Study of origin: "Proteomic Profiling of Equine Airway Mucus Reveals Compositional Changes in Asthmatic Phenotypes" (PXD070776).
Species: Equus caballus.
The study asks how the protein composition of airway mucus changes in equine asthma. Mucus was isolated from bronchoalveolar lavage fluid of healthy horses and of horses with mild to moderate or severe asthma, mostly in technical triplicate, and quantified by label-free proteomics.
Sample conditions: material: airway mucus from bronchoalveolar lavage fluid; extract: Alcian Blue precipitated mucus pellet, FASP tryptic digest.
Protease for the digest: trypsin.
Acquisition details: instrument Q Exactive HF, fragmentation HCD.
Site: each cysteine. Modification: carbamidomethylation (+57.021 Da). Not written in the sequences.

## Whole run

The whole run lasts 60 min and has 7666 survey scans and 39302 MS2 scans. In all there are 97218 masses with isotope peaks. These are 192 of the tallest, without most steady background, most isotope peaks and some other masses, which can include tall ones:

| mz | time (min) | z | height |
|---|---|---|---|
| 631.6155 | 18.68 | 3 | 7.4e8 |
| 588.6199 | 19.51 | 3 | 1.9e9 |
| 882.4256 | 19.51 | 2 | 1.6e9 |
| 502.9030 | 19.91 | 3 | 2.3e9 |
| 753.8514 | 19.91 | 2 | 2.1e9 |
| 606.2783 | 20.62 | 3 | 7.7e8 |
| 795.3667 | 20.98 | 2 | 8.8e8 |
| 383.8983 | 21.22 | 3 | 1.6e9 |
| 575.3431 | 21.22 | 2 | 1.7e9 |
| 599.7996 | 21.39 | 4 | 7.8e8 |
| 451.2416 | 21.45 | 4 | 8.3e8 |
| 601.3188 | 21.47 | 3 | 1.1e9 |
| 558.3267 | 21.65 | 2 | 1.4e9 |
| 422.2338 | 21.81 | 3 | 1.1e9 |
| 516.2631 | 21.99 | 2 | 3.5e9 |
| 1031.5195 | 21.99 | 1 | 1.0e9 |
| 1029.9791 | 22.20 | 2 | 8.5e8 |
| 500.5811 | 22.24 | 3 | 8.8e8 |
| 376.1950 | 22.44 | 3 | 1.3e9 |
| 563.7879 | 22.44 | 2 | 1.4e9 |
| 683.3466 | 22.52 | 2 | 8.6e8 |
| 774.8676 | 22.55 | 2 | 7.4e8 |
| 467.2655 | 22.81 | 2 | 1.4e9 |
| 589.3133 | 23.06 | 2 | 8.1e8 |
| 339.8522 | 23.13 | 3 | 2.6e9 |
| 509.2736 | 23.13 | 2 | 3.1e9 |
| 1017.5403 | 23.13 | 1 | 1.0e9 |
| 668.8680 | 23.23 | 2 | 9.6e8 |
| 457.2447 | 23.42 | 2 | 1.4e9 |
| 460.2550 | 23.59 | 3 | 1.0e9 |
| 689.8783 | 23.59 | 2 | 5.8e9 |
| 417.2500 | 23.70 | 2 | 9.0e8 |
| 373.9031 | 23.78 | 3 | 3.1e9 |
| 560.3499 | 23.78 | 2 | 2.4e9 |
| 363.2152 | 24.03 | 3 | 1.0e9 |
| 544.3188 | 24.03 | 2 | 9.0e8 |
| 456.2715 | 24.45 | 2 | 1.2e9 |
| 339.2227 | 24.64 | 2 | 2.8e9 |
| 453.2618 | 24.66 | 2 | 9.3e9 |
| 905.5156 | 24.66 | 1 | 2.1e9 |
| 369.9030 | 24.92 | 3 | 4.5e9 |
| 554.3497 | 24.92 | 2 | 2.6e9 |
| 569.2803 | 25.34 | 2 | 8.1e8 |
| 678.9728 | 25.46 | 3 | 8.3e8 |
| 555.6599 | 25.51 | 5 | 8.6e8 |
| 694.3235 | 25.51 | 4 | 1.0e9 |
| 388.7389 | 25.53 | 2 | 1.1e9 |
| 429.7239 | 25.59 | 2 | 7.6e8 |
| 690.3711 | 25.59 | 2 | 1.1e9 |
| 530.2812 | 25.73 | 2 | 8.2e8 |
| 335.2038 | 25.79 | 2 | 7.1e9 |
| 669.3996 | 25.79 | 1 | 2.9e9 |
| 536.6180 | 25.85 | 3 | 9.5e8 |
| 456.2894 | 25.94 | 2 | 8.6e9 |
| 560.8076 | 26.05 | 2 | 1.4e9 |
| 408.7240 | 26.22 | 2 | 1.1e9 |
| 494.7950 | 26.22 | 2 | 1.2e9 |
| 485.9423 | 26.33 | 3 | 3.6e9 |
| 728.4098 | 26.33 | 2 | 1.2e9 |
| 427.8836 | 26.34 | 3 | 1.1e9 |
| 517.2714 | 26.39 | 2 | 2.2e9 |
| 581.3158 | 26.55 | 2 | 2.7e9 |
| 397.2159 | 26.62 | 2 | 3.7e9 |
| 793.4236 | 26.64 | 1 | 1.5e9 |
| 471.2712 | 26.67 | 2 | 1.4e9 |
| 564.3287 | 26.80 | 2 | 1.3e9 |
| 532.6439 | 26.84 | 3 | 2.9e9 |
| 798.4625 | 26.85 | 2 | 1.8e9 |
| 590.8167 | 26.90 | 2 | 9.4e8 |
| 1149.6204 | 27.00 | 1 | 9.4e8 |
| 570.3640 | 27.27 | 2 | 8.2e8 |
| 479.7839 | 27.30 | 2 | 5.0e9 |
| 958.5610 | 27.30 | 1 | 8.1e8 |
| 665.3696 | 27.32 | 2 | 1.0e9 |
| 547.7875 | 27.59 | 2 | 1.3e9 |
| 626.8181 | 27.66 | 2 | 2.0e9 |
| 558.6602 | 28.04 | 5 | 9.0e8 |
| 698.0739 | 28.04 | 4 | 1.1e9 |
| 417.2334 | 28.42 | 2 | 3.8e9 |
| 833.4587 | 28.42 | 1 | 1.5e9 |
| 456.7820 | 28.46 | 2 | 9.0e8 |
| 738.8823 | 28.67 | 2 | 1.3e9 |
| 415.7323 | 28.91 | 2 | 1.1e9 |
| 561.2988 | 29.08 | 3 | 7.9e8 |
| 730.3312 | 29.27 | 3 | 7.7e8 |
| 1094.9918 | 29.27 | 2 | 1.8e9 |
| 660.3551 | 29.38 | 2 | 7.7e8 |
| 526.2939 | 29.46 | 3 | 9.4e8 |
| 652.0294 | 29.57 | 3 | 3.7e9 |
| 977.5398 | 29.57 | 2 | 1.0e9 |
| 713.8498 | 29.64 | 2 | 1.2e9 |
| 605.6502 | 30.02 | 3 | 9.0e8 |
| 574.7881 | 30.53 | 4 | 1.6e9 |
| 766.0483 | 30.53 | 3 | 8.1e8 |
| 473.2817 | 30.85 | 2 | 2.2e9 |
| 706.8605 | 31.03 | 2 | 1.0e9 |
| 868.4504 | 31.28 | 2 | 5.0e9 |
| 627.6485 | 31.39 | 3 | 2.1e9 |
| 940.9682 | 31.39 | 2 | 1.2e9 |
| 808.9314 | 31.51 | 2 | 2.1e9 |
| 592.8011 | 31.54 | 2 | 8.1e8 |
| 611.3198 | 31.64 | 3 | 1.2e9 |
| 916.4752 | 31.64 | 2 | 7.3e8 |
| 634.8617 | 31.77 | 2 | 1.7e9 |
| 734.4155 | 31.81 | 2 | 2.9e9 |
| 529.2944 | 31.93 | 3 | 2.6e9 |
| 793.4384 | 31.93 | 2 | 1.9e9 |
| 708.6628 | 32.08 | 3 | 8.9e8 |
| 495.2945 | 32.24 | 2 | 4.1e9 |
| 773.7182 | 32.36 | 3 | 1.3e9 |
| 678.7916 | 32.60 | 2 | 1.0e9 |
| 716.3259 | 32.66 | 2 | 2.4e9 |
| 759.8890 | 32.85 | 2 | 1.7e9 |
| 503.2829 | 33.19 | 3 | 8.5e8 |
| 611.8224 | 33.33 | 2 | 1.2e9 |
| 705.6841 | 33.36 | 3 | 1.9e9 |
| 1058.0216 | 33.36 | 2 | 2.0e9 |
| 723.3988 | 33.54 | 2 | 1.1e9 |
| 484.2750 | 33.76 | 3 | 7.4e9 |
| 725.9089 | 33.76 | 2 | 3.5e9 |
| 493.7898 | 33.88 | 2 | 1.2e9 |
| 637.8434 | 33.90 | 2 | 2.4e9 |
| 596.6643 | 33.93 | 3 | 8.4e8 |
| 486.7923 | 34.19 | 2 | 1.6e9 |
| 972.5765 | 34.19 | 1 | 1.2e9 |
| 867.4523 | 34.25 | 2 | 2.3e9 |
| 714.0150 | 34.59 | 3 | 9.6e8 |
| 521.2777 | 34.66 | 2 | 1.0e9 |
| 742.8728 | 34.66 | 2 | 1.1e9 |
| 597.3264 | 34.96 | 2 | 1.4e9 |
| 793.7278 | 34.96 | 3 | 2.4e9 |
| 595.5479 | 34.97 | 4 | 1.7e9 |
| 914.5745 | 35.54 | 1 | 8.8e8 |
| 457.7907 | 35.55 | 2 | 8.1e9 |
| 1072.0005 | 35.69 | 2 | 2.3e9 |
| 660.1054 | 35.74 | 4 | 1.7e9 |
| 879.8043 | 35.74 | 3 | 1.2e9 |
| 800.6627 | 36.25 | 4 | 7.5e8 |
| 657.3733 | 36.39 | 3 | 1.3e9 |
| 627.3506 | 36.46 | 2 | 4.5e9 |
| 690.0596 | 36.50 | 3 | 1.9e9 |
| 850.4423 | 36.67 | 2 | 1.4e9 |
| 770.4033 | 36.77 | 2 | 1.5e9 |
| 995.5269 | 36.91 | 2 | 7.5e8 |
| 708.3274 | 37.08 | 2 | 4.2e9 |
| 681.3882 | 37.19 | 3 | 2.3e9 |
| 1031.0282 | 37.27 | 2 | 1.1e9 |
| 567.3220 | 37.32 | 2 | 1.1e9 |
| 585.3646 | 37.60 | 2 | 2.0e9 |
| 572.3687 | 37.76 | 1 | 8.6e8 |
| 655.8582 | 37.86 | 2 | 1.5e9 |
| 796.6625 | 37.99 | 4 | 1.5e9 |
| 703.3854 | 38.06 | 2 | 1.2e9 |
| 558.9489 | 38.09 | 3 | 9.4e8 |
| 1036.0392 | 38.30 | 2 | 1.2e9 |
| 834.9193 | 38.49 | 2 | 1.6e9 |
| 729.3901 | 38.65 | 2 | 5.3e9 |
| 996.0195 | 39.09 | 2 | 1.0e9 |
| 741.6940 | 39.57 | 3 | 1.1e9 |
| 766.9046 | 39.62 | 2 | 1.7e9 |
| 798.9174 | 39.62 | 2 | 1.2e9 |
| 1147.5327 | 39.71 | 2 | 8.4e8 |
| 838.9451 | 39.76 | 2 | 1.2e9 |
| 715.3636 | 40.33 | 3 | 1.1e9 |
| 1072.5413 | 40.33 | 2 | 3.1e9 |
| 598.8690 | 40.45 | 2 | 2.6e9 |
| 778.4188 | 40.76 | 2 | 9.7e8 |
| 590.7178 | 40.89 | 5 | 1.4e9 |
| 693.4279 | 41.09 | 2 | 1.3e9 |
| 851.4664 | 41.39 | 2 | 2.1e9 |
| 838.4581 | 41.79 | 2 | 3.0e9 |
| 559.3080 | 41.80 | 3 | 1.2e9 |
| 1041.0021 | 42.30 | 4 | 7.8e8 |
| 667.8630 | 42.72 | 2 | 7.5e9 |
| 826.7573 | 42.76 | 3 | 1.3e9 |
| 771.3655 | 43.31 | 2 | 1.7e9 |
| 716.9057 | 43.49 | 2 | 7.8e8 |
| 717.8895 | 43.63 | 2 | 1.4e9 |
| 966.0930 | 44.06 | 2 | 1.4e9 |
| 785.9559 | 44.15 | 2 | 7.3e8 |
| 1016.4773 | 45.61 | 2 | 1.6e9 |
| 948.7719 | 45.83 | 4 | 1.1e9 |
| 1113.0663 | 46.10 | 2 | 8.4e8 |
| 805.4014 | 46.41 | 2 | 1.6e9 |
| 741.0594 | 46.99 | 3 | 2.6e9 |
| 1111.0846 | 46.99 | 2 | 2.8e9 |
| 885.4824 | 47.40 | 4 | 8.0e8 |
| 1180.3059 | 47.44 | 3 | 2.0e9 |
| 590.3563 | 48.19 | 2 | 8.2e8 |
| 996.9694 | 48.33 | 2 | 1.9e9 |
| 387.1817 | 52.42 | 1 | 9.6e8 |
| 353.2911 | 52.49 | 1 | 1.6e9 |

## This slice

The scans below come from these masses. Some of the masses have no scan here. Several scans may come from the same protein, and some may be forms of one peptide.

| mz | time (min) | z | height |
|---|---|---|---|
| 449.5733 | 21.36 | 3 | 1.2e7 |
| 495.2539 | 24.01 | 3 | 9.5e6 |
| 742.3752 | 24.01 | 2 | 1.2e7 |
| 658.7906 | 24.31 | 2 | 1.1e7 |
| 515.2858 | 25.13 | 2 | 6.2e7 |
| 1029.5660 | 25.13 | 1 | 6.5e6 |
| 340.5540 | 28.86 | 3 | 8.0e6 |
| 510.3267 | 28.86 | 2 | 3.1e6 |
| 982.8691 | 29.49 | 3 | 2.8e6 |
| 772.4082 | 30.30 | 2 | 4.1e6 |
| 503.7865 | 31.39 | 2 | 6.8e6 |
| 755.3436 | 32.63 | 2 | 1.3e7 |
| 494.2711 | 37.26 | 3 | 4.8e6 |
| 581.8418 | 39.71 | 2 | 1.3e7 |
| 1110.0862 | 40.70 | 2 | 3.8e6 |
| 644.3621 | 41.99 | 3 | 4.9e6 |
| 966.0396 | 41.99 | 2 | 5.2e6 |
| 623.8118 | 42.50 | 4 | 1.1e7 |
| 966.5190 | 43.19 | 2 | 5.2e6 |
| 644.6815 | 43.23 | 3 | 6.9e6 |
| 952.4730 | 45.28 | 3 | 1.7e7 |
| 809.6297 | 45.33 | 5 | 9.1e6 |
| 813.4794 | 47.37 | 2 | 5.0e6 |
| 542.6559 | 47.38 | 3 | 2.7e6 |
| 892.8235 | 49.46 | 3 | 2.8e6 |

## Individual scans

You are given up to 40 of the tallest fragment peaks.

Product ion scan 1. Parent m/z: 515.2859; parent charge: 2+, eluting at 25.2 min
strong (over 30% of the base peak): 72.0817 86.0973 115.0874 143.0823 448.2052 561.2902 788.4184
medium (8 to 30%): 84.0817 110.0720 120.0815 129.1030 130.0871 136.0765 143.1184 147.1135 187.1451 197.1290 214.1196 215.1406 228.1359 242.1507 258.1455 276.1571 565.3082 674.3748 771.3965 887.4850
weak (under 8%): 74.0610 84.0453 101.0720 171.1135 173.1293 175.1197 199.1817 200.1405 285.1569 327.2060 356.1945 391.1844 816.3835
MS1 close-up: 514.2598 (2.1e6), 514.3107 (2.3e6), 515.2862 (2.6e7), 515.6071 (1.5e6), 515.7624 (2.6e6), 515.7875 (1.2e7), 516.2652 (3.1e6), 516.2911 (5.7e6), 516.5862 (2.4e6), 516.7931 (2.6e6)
Matches:
1. AAVNLLGDEK: 99%
Source protein: Receptor expression-enhancing protein (REEP5, A0A9L0RD83)
Assigned peaks: 147.1135 is y1; 276.1571 is y2; 391.1844 is y3; 448.2052 is y4; 561.2902 is y5; 674.3748 is y6; 788.4184 is y7; 887.4850 is y8; 143.0823 is b2; 242.1507 is b3; 356.1945 is b4; 129.1030 is y1-H2O; 130.0871 is y1-NH3; 258.1455 is y2-H2O; 771.3965 is y7-NH3; 115.0874 is a2; 143.1184 is internal AV-CO; 171.1135 is internal AV; 200.1405 is internal NL-CO; 214.1196 is internal VN; 228.1359 is internal NL; 285.1569 is internal AVN; 327.2060 is internal VNL; 72.0817 is immonium V; 84.0453 is immonium E-H2O; 84.0817 is immonium K-NH3; 86.0973 is immonium L/I

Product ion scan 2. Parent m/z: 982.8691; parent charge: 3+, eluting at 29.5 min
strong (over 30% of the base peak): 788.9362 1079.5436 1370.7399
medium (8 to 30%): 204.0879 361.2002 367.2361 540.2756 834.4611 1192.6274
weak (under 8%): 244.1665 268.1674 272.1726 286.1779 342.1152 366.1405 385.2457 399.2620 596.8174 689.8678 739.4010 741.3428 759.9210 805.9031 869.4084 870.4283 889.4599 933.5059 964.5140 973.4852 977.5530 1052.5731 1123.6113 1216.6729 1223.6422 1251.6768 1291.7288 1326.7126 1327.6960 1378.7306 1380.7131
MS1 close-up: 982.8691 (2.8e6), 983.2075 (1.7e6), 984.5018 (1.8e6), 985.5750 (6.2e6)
Matches: unassigned

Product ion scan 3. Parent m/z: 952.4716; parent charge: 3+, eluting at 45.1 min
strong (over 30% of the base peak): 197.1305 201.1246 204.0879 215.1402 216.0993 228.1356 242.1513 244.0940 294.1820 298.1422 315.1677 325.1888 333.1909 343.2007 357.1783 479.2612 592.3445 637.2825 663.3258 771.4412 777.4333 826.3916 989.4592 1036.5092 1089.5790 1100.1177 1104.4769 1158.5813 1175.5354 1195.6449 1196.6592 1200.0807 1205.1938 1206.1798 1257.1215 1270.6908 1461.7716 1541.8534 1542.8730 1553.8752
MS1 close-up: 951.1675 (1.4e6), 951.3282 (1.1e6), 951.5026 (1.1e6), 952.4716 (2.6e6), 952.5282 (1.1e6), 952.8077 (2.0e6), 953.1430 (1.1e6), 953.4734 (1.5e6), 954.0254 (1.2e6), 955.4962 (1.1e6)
Matches:
1. AGLTLN(deam)DVDAFEFHEAFSGQILANFK: 45%
2. AGLTLNDVDAFEFHEAFSGQILANFK with an M+1 precursor: 20%
The extra dalton could be deamidation or an isotope peak.
Source protein: Trifunctional enzyme subunit beta, mitochondrial (HADHB, A0A9L0RW11), if the peptide is right
Assigned peaks (first sequence): 294.1820 is y2; 479.2612 is y4; 592.3445 is y5; 1195.6449 is y11; 1461.7716 is y13; 1257.1215 is y22(2+); 242.1513 is b3; 343.2007 is b4; 325.1888 is b4-H2O

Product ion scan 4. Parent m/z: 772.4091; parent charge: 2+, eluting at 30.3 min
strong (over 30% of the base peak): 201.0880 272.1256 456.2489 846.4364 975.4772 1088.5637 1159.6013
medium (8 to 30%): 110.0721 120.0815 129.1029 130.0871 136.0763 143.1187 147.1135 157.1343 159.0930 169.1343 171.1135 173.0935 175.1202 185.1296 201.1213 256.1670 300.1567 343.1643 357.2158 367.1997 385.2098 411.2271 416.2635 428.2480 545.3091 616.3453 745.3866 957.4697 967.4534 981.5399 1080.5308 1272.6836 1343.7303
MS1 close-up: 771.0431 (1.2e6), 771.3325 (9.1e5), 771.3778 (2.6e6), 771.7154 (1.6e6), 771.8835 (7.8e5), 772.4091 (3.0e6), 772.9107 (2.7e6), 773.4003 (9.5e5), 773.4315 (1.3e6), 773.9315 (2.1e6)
Matches:
1. AEALAIETEAELQR: 99%
Source protein: Major vault protein (MVP, F6Q698)
Assigned peaks: 175.1202 is y1; 416.2635 is y3; 545.3091 is y4; 616.3453 is y5; 745.3866 is y6; 846.4364 is y7; 975.4772 is y8; 1088.5637 is y9; 1159.6013 is y10; 1272.6836 is y11; 1343.7303 is y12; 201.0880 is b2; 272.1256 is b3; 385.2098 is b4; 456.2489 is b5; 957.4697 is y8-H2O; 367.1997 is b4-H2O; 173.0935 is a2; 357.2158 is a4; 157.1343 is internal AL-CO; 185.1296 is internal AL; 256.1670 is internal ALA

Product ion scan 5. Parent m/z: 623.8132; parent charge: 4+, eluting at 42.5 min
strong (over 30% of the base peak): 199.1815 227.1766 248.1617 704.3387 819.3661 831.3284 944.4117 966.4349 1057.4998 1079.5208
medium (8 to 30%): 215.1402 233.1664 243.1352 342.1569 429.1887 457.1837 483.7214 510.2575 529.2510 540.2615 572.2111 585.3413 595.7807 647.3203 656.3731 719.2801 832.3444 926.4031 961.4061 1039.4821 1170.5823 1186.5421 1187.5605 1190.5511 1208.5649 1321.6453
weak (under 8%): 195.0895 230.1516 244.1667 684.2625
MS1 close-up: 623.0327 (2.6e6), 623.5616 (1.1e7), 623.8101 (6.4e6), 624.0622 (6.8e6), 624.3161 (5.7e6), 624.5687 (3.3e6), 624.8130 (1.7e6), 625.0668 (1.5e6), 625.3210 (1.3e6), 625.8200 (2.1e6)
Matches:
1. LLFGHSTEGDILELFDGHFDTK with an M+1 precursor: 99%
Source protein: Enolase-phosphatase E1 (ENOPH1, A0A9L0RGH0)
Assigned peaks: 248.1617 is y2; 510.2575 is y4; 647.3203 is y5; 704.3387 is y6; 819.3661 is y7; 966.4349 is y8; 483.7214 is y8(2+); 1079.5208 is y9; 540.2615 is y9(2+); 1208.5649 is y10; 1321.6453 is y11; 227.1766 is b2; 1057.4998 is b10; 529.2510 is b10(2+); 1170.5823 is b11; 230.1516 is y2-H2O; 1190.5511 is y10-H2O; 595.7807 is y10-H2O(2+); 1039.4821 is b10-H2O; 199.1815 is a2; 195.0895 is internal GH; 215.1402 is internal LE-CO; 243.1352 is internal LE; 342.1569 is internal FGH; 429.1887 is internal FGHS; 457.1837 is internal FDGH

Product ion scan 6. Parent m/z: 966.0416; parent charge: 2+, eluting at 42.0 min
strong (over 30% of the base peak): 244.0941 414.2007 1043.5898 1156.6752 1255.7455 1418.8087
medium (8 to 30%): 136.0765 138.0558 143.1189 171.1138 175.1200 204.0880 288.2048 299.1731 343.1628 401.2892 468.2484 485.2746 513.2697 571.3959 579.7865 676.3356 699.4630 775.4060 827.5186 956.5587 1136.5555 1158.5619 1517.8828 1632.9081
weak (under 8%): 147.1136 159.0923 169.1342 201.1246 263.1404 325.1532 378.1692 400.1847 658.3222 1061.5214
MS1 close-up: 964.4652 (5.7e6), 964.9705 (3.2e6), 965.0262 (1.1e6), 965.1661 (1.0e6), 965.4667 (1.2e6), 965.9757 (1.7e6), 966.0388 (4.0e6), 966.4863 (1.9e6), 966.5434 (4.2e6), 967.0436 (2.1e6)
Matches:
1. GIQDVYVLSEQQGLLLR: 99%
Source protein: Major vault protein (MVP, F6Q698)
Assigned peaks: 175.1200 is y1; 288.2048 is y2; 401.2892 is y3; 571.3959 is y5; 827.5186 is y7; 956.5587 is y8; 1043.5898 is y9; 1156.6752 is y10; 1255.7455 is y11; 1418.8087 is y12; 1517.8828 is y13; 1632.9081 is y14; 171.1138 is b2; 299.1731 is b3; 414.2007 is b4; 513.2697 is b5; 676.3356 is b6; 775.4060 is b7; 658.3222 is b6-H2O; 143.1189 is a2; 485.2746 is a5; 201.1246 is internal LS; 244.0941 is internal QD; 263.1404 is internal VY; 343.1628 is internal QDV; 378.1692 is internal DVY; 136.0765 is immonium Y

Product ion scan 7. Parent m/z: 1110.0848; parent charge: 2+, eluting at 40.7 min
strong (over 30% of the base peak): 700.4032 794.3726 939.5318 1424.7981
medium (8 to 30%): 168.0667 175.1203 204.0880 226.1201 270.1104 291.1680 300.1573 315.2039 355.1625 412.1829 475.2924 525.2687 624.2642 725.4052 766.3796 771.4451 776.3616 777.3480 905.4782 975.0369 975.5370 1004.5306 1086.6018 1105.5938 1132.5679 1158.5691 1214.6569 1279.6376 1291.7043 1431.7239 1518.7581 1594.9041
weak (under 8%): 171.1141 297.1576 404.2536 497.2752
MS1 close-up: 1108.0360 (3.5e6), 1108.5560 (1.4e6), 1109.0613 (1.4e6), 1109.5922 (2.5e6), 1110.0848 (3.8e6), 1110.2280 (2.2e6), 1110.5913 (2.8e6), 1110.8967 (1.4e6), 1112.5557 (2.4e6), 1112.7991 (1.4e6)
Matches:
1. GPDPQEGLPLQFPAAPQALGSK with an M+1 precursor: 99%
Source protein: Major vault protein (MVP, F6Q698)
Assigned peaks: 291.1680 is y3; 404.2536 is y4; 475.2924 is y5; 700.4032 is y7; 771.4451 is y8; 939.5318 is y10; 1086.6018 is y11; 1214.6569 is y12; 1424.7981 is y14; 1594.9041 is y16; 975.0369 is y19(2+); 270.1104 is b3; 624.2642 is b6; 794.3726 is b8; 1132.5679 is b11; 1279.6376 is b12; 1518.7581 is b15; 776.3616 is b8-H2O; 777.3480 is b8-NH3; 766.3796 is a8; 171.1141 is internal GL; 226.1201 is internal PQ; 297.1576 is internal APQ; 300.1573 is internal EGL; 355.1625 is internal PQE; 412.1829 is internal PQEG; 525.2687 is internal PQEGL; 975.5370 is y19(2+) isotope

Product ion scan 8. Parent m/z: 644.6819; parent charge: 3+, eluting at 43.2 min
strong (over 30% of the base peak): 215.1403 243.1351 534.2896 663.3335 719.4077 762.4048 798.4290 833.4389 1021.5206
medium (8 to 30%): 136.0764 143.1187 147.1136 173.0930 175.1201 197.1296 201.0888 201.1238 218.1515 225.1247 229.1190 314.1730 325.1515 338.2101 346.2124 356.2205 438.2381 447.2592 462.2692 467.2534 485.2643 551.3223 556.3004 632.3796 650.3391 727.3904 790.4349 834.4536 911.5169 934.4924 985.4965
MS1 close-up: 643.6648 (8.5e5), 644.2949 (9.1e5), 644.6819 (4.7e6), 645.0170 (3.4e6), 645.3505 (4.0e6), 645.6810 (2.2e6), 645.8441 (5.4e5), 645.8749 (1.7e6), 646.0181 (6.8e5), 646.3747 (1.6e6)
Matches:
1. ELLELEALSTAVESTGAAK: 99%
Source protein: Major vault protein (MVP, F6Q698)
Assigned peaks: 147.1136 is y1; 218.1515 is y2; 346.2124 is y4; 447.2592 is y5; 534.2896 is y6; 663.3335 is y7; 762.4048 is y8; 833.4389 is y9; 934.4924 is y10; 1021.5206 is y11; 243.1351 is b2; 356.2205 is b3; 485.2643 is b4; 727.3904 is b6; 798.4290 is b7; 911.5169 is b8; 201.1238 is y2-NH3; 225.1247 is b2-H2O; 338.2101 is b3-H2O; 467.2534 is b4-H2O; 215.1403 is a2; 173.0930 is internal TA; 201.0888 is internal EA; 229.1190 is internal VE; 314.1730 is internal LEA

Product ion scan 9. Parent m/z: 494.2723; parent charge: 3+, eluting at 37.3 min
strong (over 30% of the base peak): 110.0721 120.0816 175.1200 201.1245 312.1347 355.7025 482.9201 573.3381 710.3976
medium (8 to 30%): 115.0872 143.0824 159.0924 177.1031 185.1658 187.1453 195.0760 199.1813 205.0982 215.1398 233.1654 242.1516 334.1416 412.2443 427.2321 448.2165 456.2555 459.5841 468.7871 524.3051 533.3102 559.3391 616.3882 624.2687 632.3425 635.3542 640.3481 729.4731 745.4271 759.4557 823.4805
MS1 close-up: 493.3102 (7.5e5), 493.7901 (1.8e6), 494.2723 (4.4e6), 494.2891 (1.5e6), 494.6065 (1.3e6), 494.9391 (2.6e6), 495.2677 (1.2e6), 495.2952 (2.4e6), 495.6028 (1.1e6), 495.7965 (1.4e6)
Matches:
1. NPGFEIIHGLLDR: 99%
Source protein: Phenylalanine--tRNA ligase beta subunit (FARSB, F6URU4)
Assigned peaks: 175.1200 is y1; 573.3381 is y5; 710.3976 is y6; 355.7025 is y6(2+); 823.4805 is y7; 412.2443 is y7(2+); 468.7871 is y8(2+); 533.3102 is y9(2+); 635.3542 is y11(2+); 456.2555 is y12(3+); 524.3051 is y9-H2O(2+); 195.0760 is b2-NH3; 177.1031 is internal GF-CO; 205.0982 is internal GF; 334.1416 is internal GFE; 110.0721 is immonium H; 120.0816 is immonium F

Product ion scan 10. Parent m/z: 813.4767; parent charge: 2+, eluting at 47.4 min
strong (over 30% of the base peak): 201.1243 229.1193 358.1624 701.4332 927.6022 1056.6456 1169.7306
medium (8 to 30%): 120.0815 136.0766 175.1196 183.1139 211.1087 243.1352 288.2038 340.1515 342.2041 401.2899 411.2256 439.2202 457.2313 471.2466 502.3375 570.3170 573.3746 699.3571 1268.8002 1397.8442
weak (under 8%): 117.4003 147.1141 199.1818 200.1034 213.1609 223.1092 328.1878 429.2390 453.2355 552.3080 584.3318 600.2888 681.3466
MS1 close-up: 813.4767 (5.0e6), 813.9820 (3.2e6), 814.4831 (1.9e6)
Matches:
1. EVEVLEIIQATIIR: 90%
Source protein: Major vault protein (MVP, F6Q698)
Assigned peaks: 175.1196 is y1; 288.2038 is y2; 401.2899 is y3; 502.3375 is y4; 573.3746 is y5; 701.4332 is y6; 927.6022 is y8; 1056.6456 is y9; 1169.7306 is y10; 1268.8002 is y11; 1397.8442 is y12; 229.1193 is b2; 358.1624 is b3; 457.2313 is b4; 570.3170 is b5; 699.3571 is b6; 211.1087 is b2-H2O; 340.1515 is b3-H2O; 439.2202 is b4-H2O; 552.3080 is b5-H2O; 681.3466 is b6-H2O; 201.1243 is a2; 429.2390 is a4; 200.1034 is internal QA; 213.1609 is internal VL; 243.1352 is internal LE; 328.1878 is internal VEV; 342.2041 is internal EVL; 471.2466 is internal EVLE

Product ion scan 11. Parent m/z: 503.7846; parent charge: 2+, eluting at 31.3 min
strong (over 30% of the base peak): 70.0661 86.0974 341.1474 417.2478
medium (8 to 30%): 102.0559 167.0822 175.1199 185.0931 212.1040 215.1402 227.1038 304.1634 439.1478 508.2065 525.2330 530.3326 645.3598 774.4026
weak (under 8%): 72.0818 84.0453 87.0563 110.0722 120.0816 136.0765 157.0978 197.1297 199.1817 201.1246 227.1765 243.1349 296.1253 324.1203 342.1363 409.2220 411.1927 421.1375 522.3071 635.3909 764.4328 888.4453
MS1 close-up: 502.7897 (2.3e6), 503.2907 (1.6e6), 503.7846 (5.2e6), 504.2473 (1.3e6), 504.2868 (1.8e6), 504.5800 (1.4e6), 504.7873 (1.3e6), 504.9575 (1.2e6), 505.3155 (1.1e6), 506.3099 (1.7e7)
Matches:
1. ELELIYAR: 99%
Source protein: Major vault protein (MVP, F6Q698)
Assigned peaks: 175.1199 is y1; 409.2220 is y3; 522.3071 is y4; 635.3909 is y5; 764.4328 is y6; 243.1349 is b2; 102.0559 is a1; 215.1402 is a2; 84.0453 is immonium E-H2O; 86.0974 is immonium L/I; 136.0765 is immonium Y

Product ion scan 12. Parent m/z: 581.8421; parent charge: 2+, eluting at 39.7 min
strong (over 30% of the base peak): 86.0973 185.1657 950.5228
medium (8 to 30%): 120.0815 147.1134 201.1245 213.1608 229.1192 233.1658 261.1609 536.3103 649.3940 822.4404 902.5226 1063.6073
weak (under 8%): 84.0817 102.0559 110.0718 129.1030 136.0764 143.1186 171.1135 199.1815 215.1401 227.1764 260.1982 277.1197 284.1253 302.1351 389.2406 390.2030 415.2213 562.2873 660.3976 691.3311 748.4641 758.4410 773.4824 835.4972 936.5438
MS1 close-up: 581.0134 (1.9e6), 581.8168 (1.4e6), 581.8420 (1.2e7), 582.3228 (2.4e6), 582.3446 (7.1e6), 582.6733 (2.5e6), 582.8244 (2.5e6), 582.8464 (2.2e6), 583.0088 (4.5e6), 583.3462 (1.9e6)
Matches:
1. LFEISDIVVK: 90%
Source protein: Phenylalanine--tRNA ligase beta subunit (FARSB, F6URU4)
Assigned peaks: 147.1134 is y1; 660.3976 is y6; 773.4824 is y7; 902.5226 is y8; 261.1609 is b2; 390.2030 is b3; 129.1030 is y1-H2O; 233.1658 is a2; 415.2213 is internal SDIV; 84.0817 is immonium K-NH3; 86.0973 is immonium L/I; 102.0559 is immonium E; 120.0815 is immonium F

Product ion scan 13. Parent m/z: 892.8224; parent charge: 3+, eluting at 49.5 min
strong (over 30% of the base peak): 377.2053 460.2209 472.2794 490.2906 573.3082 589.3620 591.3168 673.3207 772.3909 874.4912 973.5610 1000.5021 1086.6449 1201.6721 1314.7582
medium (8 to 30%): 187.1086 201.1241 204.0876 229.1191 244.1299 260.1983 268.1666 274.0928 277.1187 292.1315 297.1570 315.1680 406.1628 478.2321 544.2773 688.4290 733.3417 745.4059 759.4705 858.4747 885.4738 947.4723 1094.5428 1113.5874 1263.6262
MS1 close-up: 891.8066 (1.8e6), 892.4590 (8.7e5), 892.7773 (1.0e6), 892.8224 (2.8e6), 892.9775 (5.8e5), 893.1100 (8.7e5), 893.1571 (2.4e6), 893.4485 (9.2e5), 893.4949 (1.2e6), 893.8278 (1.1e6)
Matches:
1. SVGAYLPAVFEEVLDLVDAVVLTEK: 99%
Source protein: Major vault protein (MVP, F6Q698)
Assigned peaks: 377.2053 is y3; 490.2906 is y4; 589.3620 is y5; 688.4290 is y6; 759.4705 is y7; 874.4912 is y8; 973.5610 is y9; 1086.6449 is y10; 1201.6721 is y11; 1314.7582 is y12; 187.1086 is b2; 244.1299 is b3; 315.1680 is b4; 478.2321 is b5; 591.3168 is b6; 858.4747 is b9; 1263.6262 is b12; 472.2794 is y4-H2O; 297.1570 is b4-H2O; 460.2209 is b5-H2O; 573.3082 is b6-H2O; 201.1241 is internal EV-CO; 229.1191 is internal EV; 268.1666 is internal PAV; 277.1187 is internal FE; 292.1315 is internal GAY; 406.1628 is internal FEE; 544.2773 is internal PAVFE; 673.3207 is internal PAVFEE

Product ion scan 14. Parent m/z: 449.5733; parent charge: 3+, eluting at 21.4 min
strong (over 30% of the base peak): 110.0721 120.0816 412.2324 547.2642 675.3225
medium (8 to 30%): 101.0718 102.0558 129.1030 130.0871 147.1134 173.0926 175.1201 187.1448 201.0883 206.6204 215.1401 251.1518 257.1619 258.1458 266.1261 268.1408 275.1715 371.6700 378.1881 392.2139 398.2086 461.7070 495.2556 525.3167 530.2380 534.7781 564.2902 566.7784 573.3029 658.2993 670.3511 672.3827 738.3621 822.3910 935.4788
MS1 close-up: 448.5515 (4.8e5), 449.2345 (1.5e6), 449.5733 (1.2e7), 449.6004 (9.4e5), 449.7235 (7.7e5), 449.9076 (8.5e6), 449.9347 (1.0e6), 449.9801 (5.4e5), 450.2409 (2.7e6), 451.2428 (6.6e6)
Matches:
1. QRFDQFLHQK: 99%
Source protein: Receptor expression-enhancing protein (REEP5, A0A9L0RD83)
Assigned peaks: 147.1134 is y1; 275.1715 is y2; 412.2324 is y3; 206.6204 is y3(2+); 525.3167 is y4; 672.3827 is y5; 547.2642 is b4; 675.3225 is b5; 822.3910 is b6; 935.4788 is b7; 129.1030 is y1-H2O; 130.0871 is y1-NH3; 257.1619 is y2-H2O; 258.1458 is y2-NH3; 392.2139 is y6-NH3(2+); 268.1408 is b2-NH3; 530.2380 is b4-NH3; 658.2993 is b5-NH3; 101.0718 is a1; 251.1518 is internal LH; 266.1261 is internal HQ; 110.0721 is immonium H; 120.0816 is immonium F

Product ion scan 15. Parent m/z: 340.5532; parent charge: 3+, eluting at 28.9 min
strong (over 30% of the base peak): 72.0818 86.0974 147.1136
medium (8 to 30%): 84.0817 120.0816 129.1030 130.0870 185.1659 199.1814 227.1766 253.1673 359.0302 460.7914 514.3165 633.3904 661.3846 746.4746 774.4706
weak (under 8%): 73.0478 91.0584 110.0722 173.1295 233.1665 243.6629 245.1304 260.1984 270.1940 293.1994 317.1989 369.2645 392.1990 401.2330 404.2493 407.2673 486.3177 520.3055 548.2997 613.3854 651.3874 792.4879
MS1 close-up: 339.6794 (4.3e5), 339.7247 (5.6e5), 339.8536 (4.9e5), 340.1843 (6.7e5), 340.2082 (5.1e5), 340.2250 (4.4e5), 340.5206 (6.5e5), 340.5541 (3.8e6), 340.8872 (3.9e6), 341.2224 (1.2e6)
Matches:
1. VIRPFFLK: 99%
Source protein: Receptor expression-enhancing protein (REEP5, A0A9L0RD83)
Assigned peaks: 147.1136 is y1; 260.1984 is y2; 407.2673 is y3; 651.3874 is y5; 404.2493 is y6(2+); 460.7914 is y7(2+); 369.2645 is b3; 613.3854 is b5; 129.1030 is y1-H2O; 130.0870 is y1-NH3; 185.1659 is a2; 245.1304 is internal PF; 270.1940 is internal IR; 392.1990 is internal PFF; 401.2330 is internal RPF; 514.3165 is internal IRPF; 548.2997 is internal RPFF; 72.0818 is immonium V; 84.0817 is immonium K-NH3; 86.0974 is immonium L/I; 120.0816 is immonium F

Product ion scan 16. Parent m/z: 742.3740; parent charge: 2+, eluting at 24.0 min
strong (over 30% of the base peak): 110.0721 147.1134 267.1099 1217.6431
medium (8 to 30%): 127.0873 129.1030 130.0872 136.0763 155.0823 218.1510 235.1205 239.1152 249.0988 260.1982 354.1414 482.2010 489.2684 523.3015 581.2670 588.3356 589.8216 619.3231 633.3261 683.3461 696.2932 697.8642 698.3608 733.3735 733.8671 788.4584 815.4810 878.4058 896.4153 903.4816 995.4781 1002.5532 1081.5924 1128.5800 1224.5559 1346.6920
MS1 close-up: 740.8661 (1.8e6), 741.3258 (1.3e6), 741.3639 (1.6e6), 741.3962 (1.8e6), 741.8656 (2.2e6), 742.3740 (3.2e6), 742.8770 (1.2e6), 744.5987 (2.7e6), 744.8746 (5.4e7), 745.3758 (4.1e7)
Matches:
1. HESQVDTVVNDLK: 99%
Source protein: Receptor expression-enhancing protein (REEP5, A0A9L0RD83)
Assigned peaks: 147.1134 is y1; 260.1982 is y2; 489.2684 is y4; 588.3356 is y5; 788.4584 is y7; 903.4816 is y8; 1002.5532 is y9; 1217.6431 is y11; 1346.6920 is y12; 267.1099 is b2; 354.1414 is b3; 482.2010 is b4; 581.2670 is b5; 696.2932 is b6; 896.4153 is b8; 995.4781 is b9; 1224.5559 is b11; 129.1030 is y1-H2O; 130.0872 is y1-NH3; 249.0988 is b2-H2O; 878.4058 is b8-H2O; 239.1152 is a2; 733.3735 is precursor-H2O(2+); 733.8671 is precursor-NH3(2+); 110.0721 is immonium H

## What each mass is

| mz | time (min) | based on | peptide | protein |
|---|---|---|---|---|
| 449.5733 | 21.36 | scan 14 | QRFDQFLHQK | REEP5 |
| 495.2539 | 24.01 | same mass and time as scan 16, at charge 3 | HESQVDTVVNDLK | REEP5 |
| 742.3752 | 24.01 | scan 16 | HESQVDTVVNDLK | REEP5 |
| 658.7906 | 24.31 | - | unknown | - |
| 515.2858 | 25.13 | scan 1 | AAVNLLGDEK | REEP5 |
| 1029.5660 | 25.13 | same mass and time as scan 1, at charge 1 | AAVNLLGDEK | REEP5 |
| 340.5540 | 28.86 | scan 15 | VIRPFFLK | REEP5 |
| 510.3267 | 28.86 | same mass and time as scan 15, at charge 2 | VIRPFFLK | REEP5 |
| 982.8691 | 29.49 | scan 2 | unknown | - |
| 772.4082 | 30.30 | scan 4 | AEALAIETEAELQR | MVP |
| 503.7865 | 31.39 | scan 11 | ELELIYAR | MVP |
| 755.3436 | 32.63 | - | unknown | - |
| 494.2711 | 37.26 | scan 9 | NPGFEIIHGLLDR | FARSB |
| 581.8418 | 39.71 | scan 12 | LFEISDIVVK | FARSB |
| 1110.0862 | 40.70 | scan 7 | GPDPQEGLPLQFPAAPQALGSK with an M+1 precursor | MVP |
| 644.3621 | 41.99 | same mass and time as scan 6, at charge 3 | GIQDVYVLSEQQGLLLR | MVP |
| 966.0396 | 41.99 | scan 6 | GIQDVYVLSEQQGLLLR | MVP |
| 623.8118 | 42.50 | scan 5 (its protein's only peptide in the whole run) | LLFGHSTEGDILELFDGHFDTK with an M+1 precursor | ENOPH1 (rests on one peptide) |
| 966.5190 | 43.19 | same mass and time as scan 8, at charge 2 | ELLELEALSTAVESTGAAK | MVP |
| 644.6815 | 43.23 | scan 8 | ELLELEALSTAVESTGAAK | MVP |
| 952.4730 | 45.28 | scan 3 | AGLTLN(deam)DVDAFEFHEAFSGQILANFK (only a guess) | HADHB, if the peptide is right |
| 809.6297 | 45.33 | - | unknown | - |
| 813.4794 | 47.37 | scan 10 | EVEVLEIIQATIIR | MVP |
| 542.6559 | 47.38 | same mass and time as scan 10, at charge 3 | EVEVLEIIQATIIR | MVP |
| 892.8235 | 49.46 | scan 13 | SVGAYLPAVFEEVLDLVDAVVLTEK | MVP |

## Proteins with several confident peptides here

- Scans 1, 14, 15 and 16: 4 peptides of Receptor expression-enhancing protein (REEP5, A0A9L0RD83). These scans cover residues 7-16, 140-160 and 177-186 of its 189 residues.
- Scans 4, 6, 7, 8, 10, 11 and 13: 7 peptides of Major vault protein (MVP, F6Q698). These scans cover residues 178-191, 222-246, 341-357, 727-745, 770-783, 789-796 and 887-908 of its 912 residues.
- Scans 9 and 12: 2 peptides of Phenylalanine--tRNA ligase beta subunit (FARSB, F6URU4). These scans cover residues 495-504 and 526-538 of its 610 residues.